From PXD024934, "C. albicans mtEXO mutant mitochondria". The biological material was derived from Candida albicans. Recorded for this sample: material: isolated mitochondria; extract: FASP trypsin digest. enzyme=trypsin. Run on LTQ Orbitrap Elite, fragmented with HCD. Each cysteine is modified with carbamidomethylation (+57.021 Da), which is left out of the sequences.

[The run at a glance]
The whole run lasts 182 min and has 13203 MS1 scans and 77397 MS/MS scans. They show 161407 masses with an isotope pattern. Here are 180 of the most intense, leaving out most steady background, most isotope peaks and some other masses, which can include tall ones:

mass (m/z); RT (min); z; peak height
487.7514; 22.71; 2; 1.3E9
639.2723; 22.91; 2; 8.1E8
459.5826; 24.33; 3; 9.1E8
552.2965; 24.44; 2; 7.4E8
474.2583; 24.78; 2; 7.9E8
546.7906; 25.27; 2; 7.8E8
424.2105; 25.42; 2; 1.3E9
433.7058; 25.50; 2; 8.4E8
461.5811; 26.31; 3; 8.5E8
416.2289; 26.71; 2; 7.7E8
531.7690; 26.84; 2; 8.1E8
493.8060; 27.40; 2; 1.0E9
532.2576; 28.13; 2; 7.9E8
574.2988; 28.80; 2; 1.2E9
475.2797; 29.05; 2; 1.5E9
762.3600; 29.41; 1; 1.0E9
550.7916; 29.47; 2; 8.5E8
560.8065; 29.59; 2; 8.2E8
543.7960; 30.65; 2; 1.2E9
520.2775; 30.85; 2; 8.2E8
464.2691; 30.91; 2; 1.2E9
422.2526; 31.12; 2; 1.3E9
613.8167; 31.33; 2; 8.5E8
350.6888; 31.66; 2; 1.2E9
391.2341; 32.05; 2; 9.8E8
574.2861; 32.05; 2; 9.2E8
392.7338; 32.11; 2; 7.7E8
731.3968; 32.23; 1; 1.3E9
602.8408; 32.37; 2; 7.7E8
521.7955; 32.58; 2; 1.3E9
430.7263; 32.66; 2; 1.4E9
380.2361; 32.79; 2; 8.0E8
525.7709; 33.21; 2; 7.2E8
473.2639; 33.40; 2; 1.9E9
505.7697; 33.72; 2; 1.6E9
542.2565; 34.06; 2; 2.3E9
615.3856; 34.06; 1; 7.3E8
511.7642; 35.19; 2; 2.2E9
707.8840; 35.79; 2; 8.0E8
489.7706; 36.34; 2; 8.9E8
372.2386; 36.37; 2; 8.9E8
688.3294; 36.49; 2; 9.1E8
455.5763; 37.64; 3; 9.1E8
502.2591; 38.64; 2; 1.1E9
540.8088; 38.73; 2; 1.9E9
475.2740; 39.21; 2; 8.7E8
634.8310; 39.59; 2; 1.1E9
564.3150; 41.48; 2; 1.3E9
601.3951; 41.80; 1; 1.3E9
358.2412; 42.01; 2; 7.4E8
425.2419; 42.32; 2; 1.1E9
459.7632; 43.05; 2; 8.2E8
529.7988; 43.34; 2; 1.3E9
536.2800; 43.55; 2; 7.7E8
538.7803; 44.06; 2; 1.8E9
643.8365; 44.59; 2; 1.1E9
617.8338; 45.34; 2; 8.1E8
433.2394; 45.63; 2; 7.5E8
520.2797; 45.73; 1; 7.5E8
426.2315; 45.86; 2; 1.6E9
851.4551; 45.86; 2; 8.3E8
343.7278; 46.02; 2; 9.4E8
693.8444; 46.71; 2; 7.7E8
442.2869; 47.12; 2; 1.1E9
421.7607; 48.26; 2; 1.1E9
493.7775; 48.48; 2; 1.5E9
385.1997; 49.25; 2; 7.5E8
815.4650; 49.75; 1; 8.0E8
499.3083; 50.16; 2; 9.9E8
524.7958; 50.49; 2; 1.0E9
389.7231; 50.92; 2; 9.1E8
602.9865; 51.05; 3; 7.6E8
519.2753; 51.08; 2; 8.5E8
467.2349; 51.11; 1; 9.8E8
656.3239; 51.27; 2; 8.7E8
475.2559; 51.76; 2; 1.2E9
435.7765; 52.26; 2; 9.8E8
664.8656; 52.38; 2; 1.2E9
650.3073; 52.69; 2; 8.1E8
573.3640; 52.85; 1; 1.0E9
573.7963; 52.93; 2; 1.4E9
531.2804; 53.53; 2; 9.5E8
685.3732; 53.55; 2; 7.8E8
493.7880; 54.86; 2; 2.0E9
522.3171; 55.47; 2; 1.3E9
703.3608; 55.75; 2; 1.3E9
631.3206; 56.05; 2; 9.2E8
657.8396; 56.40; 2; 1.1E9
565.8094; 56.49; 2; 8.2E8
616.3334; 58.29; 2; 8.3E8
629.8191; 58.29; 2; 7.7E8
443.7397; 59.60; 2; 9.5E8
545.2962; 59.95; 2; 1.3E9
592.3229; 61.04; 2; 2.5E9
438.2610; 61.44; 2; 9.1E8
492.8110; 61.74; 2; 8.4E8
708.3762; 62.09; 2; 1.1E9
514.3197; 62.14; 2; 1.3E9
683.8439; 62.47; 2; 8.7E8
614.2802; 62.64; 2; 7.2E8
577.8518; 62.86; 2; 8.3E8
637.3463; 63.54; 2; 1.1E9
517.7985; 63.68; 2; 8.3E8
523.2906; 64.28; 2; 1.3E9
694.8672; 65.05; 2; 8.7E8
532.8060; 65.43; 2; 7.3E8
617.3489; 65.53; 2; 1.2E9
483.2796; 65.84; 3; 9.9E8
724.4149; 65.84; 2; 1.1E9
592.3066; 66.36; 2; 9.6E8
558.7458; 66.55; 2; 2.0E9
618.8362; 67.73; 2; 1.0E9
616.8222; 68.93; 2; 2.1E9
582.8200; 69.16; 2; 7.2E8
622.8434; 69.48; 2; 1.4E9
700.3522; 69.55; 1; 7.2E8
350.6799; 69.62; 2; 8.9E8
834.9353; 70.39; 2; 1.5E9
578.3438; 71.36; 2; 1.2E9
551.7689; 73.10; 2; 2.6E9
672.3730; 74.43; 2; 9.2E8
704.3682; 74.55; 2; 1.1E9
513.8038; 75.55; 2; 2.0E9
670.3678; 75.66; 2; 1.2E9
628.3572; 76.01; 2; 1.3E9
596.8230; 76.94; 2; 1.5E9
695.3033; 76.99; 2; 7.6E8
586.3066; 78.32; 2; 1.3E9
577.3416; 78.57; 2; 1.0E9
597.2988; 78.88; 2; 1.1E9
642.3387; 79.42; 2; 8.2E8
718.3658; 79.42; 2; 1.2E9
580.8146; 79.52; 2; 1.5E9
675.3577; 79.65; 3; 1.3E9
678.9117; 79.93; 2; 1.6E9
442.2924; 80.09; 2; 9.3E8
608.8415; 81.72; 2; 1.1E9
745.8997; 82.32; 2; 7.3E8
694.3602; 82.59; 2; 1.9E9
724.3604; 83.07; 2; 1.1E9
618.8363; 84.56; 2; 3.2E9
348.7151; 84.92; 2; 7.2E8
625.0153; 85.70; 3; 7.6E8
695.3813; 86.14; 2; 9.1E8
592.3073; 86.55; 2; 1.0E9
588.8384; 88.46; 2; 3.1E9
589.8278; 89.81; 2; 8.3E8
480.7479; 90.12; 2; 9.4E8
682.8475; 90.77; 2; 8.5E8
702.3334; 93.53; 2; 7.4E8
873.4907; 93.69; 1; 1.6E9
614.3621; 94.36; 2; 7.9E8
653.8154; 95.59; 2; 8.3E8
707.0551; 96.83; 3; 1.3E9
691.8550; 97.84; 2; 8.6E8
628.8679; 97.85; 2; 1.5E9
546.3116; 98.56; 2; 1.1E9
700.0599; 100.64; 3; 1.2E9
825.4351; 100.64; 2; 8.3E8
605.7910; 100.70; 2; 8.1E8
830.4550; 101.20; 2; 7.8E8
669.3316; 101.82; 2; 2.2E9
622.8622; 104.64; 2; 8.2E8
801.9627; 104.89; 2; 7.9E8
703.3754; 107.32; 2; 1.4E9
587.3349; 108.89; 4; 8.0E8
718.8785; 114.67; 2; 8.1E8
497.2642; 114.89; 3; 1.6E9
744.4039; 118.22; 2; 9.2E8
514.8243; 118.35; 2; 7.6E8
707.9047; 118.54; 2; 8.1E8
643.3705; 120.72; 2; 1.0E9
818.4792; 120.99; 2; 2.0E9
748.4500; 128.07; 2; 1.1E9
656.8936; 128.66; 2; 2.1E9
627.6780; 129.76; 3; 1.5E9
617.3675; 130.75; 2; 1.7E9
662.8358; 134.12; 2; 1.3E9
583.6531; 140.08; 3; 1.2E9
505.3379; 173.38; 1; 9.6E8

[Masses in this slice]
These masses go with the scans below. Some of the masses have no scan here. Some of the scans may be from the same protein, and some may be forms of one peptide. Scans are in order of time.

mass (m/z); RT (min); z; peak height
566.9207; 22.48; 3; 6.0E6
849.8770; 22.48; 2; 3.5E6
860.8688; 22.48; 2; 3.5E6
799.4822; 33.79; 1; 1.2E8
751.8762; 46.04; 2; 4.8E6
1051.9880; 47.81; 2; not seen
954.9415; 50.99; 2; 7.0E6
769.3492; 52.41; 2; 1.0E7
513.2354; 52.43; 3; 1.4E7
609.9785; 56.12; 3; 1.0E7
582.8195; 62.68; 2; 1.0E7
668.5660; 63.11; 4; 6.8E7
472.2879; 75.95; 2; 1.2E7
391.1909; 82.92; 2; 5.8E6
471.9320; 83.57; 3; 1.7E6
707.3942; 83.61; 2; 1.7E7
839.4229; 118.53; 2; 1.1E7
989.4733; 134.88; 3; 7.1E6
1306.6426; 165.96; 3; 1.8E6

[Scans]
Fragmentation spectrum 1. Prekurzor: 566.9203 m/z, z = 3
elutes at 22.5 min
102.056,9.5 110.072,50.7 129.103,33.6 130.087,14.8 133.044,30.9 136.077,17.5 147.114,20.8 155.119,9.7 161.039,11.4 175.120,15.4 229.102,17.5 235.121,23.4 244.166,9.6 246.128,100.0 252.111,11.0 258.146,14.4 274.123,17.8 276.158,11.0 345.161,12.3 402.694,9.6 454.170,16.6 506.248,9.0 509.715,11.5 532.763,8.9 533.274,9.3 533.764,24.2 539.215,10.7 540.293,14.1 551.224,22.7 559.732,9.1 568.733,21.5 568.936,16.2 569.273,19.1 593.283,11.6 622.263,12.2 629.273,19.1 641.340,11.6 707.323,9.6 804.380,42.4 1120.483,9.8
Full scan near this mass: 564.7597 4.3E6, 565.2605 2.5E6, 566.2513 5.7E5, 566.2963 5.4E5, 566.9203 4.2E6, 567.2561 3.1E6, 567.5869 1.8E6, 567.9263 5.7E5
Peak annotations: 147.11 -> y1+, 276.16 -> y2+, 506.25 -> y4+, 593.28 -> y5+, 707.32 -> y6+, 804.38 -> y7+, 402.69 -> y7++, 1120.48 -> y10+, 629.27 -> y11++, 274.12 -> b2+, 345.16 -> b3+, 129.10 -> y1-H2O+, 130.09 -> y1-NH3+, 258.15 -> y2-H2O+, 133.04 -> a1+, 246.13 -> a2+, 235.12 -> int. PH, 252.11 -> int. HN, 454.17 -> int. HNSD, 551.22 -> int. PHNSD, 102.06 -> immonium E, 110.07 -> immonium H
Potential peptides:
  CLAPHNSDPNSTEEK (confidence 99%)

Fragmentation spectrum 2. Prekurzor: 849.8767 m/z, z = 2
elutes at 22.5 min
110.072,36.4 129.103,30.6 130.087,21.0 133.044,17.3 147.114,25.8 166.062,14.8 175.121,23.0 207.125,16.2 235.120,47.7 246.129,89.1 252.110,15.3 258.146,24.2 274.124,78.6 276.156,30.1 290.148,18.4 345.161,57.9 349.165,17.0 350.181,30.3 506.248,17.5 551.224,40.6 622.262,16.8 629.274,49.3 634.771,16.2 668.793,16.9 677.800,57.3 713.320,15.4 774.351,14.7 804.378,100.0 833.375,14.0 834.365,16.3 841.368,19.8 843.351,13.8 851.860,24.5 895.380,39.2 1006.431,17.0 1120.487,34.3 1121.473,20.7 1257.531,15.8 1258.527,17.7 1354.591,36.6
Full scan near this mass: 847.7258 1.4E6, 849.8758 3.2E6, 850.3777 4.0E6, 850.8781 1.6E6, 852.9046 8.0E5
Same neutral mass as scan 1, at another charge and at about the same time. Shared peaks include that scan's b2+, b3+, y1+, y2+, y4+, y7+, y10+ and y11++.
Peak annotations: 147.11 -> y1+, 276.16 -> y2+, 506.25 -> y4+, 804.38 -> y7+, 1006.43 -> y9+, 1120.49 -> y10+, 1257.53 -> y11+, 629.27 -> y11++, 1354.59 -> y12+, 677.80 -> y12++, 713.32 -> y13++, 274.12 -> b2+, 345.16 -> b3+, 895.38 -> b8+, 129.10 -> y1-H2O+, 130.09 -> y1-NH3+, 258.15 -> y2-H2O+, 668.79 -> y12-H2O++, 133.04 -> a1+, 246.13 -> a2+, 841.37 -> p-NH3++, 207.13 -> int. PH-CO, 235.12 -> int. PH, 252.11 -> int. HN, 349.17 -> int. PHN, 551.22 -> int. PHNSD, 110.07 -> immonium H, 1258.53 -> y11+ M+1
Potential peptides:
  CLAPHNSDPNSTEEK (confidence 99%)

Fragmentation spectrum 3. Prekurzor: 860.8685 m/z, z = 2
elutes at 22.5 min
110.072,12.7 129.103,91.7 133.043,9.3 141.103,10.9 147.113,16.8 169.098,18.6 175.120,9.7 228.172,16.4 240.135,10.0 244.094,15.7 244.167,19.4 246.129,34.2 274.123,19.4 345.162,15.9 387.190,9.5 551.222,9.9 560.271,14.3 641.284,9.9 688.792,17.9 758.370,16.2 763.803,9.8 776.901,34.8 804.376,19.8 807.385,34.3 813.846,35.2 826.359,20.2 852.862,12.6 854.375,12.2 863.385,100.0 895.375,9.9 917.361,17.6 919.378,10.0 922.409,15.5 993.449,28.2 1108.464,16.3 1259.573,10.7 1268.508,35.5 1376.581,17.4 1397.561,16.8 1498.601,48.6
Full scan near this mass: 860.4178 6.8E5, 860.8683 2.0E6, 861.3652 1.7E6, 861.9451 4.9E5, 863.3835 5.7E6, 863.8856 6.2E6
Peak annotations: 147.11 -> y1+, 804.38 -> y7+, 1376.58 -> y12+, 688.79 -> y12++, 274.12 -> b2+, 345.16 -> b3+, 917.36 -> b8+, 129.10 -> y1-H2O+, 387.19 -> y3-H2O+, 133.04 -> a1+, 246.13 -> a2+, 110.07 -> immonium H
Potential peptides:
  CLAPHNSDPNSTEEK with a sodium ion in place of a proton (+21.982 Da) (unlocalised) (confidence 40%)

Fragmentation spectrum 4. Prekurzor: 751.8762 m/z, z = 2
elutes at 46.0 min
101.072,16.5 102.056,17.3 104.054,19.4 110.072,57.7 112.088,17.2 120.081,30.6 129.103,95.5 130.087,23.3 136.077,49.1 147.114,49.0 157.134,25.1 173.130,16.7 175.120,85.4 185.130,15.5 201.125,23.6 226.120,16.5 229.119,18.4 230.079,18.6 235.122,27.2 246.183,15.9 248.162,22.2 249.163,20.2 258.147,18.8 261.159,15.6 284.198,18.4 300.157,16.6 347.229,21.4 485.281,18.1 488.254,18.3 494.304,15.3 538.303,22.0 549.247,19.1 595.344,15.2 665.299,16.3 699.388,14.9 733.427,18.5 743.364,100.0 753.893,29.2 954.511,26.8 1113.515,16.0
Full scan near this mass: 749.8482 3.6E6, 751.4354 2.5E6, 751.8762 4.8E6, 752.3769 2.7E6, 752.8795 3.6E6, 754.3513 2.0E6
Peak annotations: 175.12 -> y1+, 549.25 -> y4+, 954.51 -> b8+, 665.30 -> y11-NH3++, 494.30 -> b4-NH3+, 743.36 -> p-NH3++, 101.07 -> immonium Q, 102.06 -> immonium E, 104.05 -> immonium M, 112.09 -> immonium R-NH3
Potential peptides:
  RLQLNEAEMNER (confidence 60%)

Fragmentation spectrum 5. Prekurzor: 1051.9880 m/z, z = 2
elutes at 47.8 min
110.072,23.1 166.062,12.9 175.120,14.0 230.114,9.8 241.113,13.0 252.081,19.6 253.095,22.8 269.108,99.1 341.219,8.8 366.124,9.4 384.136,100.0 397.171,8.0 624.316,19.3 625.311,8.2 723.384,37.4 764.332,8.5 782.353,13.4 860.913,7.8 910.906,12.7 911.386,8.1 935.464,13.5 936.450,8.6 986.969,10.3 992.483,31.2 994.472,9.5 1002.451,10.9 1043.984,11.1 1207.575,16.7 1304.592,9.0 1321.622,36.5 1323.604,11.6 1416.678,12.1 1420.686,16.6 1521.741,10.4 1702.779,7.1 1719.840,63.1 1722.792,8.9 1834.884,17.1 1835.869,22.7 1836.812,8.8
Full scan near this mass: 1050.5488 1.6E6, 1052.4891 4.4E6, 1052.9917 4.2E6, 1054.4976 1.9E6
Peak annotations: 175.12 -> y1+, 624.32 -> y5+, 723.38 -> y6+, 935.46 -> y8+, 992.48 -> y9+, 1207.58 -> y11+, 1321.62 -> y12+, 1420.69 -> y13+, 1521.74 -> y14+, 1719.84 -> y16+, 1834.88 -> y17+, 269.11 -> b2+, 384.14 -> b3+, 782.35 -> b7+, 1304.59 -> y12-NH3+, 366.12 -> b3-H2O+, 241.11 -> a2+, 230.11 -> int. TQ, 253.10 -> int. HD, 110.07 -> immonium H
Potential peptides:
  MHDPTTVNSQGPDVGTQYR (confidence 99%)

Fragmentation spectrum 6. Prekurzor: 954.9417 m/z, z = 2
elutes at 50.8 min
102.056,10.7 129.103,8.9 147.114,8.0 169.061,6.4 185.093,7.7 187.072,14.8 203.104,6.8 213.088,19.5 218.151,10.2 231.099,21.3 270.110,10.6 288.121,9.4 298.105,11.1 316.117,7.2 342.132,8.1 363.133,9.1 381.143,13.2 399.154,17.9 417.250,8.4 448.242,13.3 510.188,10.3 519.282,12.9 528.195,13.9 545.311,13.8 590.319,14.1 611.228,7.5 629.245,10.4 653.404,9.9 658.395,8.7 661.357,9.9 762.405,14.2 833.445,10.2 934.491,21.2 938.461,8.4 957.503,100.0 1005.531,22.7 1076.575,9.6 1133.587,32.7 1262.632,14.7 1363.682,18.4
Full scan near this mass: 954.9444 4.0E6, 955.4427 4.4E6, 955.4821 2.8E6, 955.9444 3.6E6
Peak annotations: 147.11 -> y1+, 218.15 -> y2+, 448.24 -> y4+, 519.28 -> y5+, 590.32 -> y6+, 661.36 -> y7+, 762.41 -> y8+, 833.45 -> y9+, 934.49 -> y10+, 1005.53 -> y11+, 1076.58 -> y12+, 1133.59 -> y13+, 1262.63 -> y14+, 1363.68 -> y15+, 187.07 -> b2+, 316.12 -> b3+, 129.10 -> y1-H2O+, 169.06 -> b2-H2O+, 298.11 -> b3-H2O+, 399.15 -> b4-H2O+, 528.20 -> b5-H2O+, 629.25 -> b6-H2O+, 102.06 -> a1+, 288.12 -> a3+, 203.10 -> int. ET-CO, 213.09 -> int. ET-H2O, 231.10 -> int. ET
Potential peptides:
  EGETETEGAATATAAATEAK (confidence 99%)

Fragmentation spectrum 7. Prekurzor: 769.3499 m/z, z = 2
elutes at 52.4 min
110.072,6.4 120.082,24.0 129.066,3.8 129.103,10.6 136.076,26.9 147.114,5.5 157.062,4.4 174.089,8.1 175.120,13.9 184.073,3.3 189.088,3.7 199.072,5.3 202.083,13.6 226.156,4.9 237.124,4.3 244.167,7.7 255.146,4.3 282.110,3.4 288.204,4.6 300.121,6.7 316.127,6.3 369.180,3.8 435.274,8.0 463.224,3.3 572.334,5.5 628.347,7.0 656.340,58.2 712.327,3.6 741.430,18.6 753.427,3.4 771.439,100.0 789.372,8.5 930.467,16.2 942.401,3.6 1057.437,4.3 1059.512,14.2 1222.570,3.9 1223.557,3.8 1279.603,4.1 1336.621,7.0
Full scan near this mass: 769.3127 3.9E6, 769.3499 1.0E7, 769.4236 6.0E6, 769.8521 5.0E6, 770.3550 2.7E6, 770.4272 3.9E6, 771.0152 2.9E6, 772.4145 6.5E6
Peak annotations: 175.12 -> y1+, 288.20 -> y2+, 435.27 -> y3+, 572.33 -> y4+, 930.47 -> y7+, 1059.51 -> y8+, 1222.57 -> y9+, 1279.60 -> y10+, 1336.62 -> y11+, 712.33 -> y12++, 202.08 -> b2+, 316.13 -> b4+, 184.07 -> b2-H2O+, 174.09 -> a2+, 110.07 -> immonium H, 120.08 -> immonium F, 136.08 -> immonium Y
Potential peptides:
  NSGGYECPTHFIR (confidence 99%)

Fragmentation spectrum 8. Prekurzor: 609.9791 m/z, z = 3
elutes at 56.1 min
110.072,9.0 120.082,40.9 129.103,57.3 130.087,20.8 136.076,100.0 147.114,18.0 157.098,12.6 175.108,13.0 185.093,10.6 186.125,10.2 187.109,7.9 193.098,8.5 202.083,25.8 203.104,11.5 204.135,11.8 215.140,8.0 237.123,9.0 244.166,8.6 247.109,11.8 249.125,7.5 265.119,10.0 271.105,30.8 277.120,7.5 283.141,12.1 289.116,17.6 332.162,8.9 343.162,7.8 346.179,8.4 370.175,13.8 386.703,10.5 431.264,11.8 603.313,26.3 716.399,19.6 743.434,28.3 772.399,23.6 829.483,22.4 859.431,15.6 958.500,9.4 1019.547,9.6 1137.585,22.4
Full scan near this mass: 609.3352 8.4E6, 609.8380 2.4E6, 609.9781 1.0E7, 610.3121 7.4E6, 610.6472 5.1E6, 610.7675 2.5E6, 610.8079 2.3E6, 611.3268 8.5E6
Peak annotations: 147.11 -> y1+, 1137.59 -> y10+, 157.10 -> b2+, 346.18 -> b7++, 130.09 -> y1-NH3+, 129.10 -> a2+, 136.08 -> immonium Y
Potential peptides:
  VGYAN[+0.9840]GKPSISNVTYEK (confidence 40%)

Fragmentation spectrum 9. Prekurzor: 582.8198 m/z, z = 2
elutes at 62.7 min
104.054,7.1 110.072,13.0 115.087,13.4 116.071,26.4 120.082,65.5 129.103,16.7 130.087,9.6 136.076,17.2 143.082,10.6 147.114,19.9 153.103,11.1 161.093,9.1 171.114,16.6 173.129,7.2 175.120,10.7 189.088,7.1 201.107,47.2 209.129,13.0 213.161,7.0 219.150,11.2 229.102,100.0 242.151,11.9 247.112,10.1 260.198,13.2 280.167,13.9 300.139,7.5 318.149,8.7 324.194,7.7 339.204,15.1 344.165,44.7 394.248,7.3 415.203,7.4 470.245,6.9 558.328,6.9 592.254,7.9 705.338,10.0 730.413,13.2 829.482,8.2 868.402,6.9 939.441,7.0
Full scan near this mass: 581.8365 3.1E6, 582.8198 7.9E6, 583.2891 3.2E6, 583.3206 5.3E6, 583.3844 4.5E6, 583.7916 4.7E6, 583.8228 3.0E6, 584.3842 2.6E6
Peak annotations: 147.11 -> y1+, 260.20 -> y2+, 730.41 -> y6+, 829.48 -> y7+, 189.09 -> b2+, 129.10 -> y1-H2O+, 130.09 -> y1-NH3+, 318.15 -> b3-H2O+, 161.09 -> a2+, 120.08 -> immonium F
Potential peptides:
  STFVDQQVLK (confidence 99%)

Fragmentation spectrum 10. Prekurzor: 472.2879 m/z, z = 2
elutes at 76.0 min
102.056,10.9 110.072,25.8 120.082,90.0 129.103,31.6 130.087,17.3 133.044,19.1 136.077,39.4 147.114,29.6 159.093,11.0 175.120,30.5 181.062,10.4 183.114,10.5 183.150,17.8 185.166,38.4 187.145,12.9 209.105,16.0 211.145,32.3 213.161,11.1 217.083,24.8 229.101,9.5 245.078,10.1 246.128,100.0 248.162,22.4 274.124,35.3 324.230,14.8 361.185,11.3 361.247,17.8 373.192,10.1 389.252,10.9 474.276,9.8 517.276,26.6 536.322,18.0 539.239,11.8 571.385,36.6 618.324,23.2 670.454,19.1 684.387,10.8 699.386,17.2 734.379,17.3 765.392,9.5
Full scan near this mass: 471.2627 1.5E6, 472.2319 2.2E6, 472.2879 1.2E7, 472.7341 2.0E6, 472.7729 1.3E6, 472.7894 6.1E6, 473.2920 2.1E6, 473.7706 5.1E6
Peak annotations: 147.11 -> y1+, 248.16 -> y2+, 361.25 -> y3+, 571.39 -> y5+, 670.45 -> y6+, 274.12 -> b2+, 373.19 -> b3+, 129.10 -> y1-H2O+, 130.09 -> y1-NH3+, 133.04 -> a1+, 246.13 -> a2+, 324.23 -> int. PII
Potential peptides:
  CLVPIITK (confidence 99%)

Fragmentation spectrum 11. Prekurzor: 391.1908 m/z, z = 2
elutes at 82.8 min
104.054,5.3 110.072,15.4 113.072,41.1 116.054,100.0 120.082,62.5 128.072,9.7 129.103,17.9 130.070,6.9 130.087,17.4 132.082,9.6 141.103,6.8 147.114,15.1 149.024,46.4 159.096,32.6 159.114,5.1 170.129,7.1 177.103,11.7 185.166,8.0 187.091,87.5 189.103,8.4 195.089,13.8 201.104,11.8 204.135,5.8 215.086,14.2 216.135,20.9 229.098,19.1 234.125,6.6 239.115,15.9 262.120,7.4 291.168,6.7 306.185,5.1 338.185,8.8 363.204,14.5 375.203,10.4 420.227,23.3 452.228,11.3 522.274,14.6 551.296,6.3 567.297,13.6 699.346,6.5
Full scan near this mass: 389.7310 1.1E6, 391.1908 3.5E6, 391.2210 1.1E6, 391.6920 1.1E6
Peak annotations: 147.11 -> y1+, 204.14 -> y2+, 291.17 -> y3+, 129.10 -> y1-H2O+, 130.09 -> y1-NH3+, 195.09 -> y4-NH3++, 120.08 -> immonium F
Potential peptides:
  EFVDSGK (confidence 55%)

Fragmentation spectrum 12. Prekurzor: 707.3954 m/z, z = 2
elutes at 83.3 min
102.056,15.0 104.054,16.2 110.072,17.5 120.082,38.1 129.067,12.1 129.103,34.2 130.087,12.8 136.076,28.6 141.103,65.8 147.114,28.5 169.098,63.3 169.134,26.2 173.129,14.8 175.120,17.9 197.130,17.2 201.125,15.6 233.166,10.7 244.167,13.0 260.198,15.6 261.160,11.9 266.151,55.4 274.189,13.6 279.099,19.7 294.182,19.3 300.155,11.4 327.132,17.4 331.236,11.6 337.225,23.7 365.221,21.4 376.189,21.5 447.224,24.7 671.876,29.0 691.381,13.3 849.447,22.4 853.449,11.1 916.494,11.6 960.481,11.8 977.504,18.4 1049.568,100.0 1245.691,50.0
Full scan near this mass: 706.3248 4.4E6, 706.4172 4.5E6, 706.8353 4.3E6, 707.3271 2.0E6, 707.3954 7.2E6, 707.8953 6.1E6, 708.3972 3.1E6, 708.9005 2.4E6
Peak annotations: 175.12 -> y1+, 274.19 -> y2+, 853.45 -> y7+, 1049.57 -> y9+, 1245.69 -> y11+, 671.88 -> y12++, 169.10 -> b2+, 266.15 -> b3+, 365.22 -> b4+, 141.10 -> a2+, 337.23 -> a4+, 169.13 -> int. PV-CO, 173.13 -> int. SI-CO, 197.13 -> int. PV, 201.13 -> int. SI, 294.18 -> int. PPV, 447.22 -> int. PVYS, 102.06 -> immonium E, 136.08 -> immonium Y
Potential peptides:
  APPVPVYSISEVR (confidence 99%)

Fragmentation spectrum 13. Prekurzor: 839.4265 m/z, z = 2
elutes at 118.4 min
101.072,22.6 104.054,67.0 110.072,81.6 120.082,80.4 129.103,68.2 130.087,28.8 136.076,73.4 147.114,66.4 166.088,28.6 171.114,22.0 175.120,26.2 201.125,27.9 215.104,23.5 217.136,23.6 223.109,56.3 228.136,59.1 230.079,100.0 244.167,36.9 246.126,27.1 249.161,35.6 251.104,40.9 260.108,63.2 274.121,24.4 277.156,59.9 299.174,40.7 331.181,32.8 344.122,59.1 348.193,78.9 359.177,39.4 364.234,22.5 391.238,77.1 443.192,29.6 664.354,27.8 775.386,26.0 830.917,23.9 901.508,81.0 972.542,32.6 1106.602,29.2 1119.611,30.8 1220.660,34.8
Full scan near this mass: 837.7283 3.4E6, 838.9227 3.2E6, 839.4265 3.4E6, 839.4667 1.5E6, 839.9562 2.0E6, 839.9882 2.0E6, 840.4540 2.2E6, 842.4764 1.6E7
Peak annotations: 147.11 -> y1+, 391.24 -> y3+, 664.35 -> y5+, 1106.60 -> y9+, 230.08 -> b2+, 344.12 -> b3+, 443.19 -> b4+, 129.10 -> y1-H2O+, 130.09 -> y1-NH3+, 277.16 -> y2-NH3+, 101.07 -> immonium Q, 120.08 -> immonium F
Potential peptides:
  NDNVQSEIICLPFK at M+1 (confidence 99%)

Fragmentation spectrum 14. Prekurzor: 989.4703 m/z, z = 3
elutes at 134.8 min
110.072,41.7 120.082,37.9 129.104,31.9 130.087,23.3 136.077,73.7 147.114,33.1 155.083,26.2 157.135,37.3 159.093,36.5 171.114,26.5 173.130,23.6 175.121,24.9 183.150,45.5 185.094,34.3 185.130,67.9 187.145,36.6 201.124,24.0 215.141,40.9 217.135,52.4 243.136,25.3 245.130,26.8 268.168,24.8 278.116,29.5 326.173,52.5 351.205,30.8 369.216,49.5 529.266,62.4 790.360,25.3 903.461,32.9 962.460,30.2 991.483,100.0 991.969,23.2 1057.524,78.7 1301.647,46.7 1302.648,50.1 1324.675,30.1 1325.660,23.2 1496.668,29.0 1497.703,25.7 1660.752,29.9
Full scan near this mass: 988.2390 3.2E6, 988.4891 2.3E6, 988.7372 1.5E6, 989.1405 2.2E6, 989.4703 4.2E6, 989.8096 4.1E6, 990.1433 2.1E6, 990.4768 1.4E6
Peak annotations: 147.11 -> y1+, 903.46 -> y7+, 1496.67 -> y12+, 185.13 -> b2+, 129.10 -> y1-H2O+, 130.09 -> y1-NH3+, 268.17 -> b3-H2O+, 369.22 -> b4-H2O+, 157.14 -> a2+, 110.07 -> immonium H, 136.08 -> immonium Y, 159.09 -> immonium W
Potential peptides:
  IATTIETIYNWYDAEDYHQNYLTK at M+1 (confidence 35%)
  IATTIETIYN[+0.9840]WYDAEDYHQNYLTK (confidence 20%)
The 1 Da shift has two readings: isotope or deamidation.

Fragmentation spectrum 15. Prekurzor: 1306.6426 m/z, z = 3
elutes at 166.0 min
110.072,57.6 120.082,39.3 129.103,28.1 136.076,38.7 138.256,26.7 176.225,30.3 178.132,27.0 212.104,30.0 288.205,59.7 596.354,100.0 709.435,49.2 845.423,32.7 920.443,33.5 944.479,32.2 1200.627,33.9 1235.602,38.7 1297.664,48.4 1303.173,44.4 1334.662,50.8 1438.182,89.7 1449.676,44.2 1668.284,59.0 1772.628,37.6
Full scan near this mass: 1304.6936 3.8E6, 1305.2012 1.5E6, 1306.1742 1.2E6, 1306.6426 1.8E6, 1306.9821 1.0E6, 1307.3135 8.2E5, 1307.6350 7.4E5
Peak annotations: 288.21 -> y2+, 1235.60 -> y32+++, 212.10 -> b2+, 1668.28 -> b30-NH3++, 120.08 -> immonium F, 136.08 -> immonium Y
Potential peptides:
  NPYLRVLGYQTDIDNGANGQGIIFSEEEEEEFLR at M+2 (confidence 20%)
  VDPTGLSCIVPMASHVDQTEHDLDVVVTEQGLADLR at M+1 (confidence 10%)
More than one sequence is compatible with the scan.

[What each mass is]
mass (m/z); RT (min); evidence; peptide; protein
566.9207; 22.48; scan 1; CLAPHNSDPNSTEEK; CDC46
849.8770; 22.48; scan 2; CLAPHNSDPNSTEEK; CDC46
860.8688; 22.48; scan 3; CLAPHNSDPNSTEEK, carrying a sodium ion in place of a proton (+21.982 Da) at an undetermined site (only a guess); CDC46, if the peptide is right
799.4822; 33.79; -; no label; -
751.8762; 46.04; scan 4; RLQLNEAEMNER (uncertain); CDC46, if the peptide is right
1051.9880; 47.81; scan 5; MHDPTTVNSQGPDVGTQYR; MXR1
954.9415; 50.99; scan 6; EGETETEGAATATAAATEAK; Uncharacterized protein (A0A8H6C2Q4)
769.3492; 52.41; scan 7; NSGGYECPTHFIR; MXR1
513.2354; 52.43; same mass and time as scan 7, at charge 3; NSGGYECPTHFIR; MXR1
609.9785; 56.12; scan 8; VGYAN[+0.9840]GKPSISNVTYEK (only a guess); MXR1, if the peptide is right
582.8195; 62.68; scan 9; STFVDQQVLK; CDC46
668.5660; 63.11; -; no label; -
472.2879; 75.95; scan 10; CLVPIITK; Uncharacterized protein (Q59PD4)
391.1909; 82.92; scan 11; EFVDSGK (uncertain); CDC46, if the peptide is right
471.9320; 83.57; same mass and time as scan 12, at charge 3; APPVPVYSISEVR; Uncharacterized protein (Q59PD4)
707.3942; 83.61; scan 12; APPVPVYSISEVR; Uncharacterized protein (Q59PD4)
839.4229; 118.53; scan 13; NDNVQSEIICLPFK at M+1; Uncharacterized protein (Q59PD4)
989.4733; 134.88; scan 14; IATTIETIYNWYDAEDYHQNYLTK at M+1 (only a guess); MXR1, if the peptide is right
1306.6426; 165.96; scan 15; NPYLRVLGYQTDIDNGANGQGIIFSEEEEEEFLR at M+2 (only a guess); CDC46, if the peptide is right

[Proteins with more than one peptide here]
- Scans 1, 2 and 9: 2 peptides of DNA replication licensing factor MCM5 (CDC46, Q59P49). These scans cover residues 188-202 and 215-224 of its 728 residues. Scans 3, 4, 11 and 15 may belong here too.
- Scans 5 and 7: 2 peptides of peptide-methionine (S)-S-oxide reductase (MXR1, Q5AD39). These scans cover residues 95-113 and 168-180 of its 185 residues. Scans 8 and 14 may belong here too.
- Scans 10, 12 and 13: 3 peptides of Uncharacterized protein (CAALFM_C112640WA, Q59PD4). These scans cover residues 2-14, 48-61 and 67-74 of its 133 residues.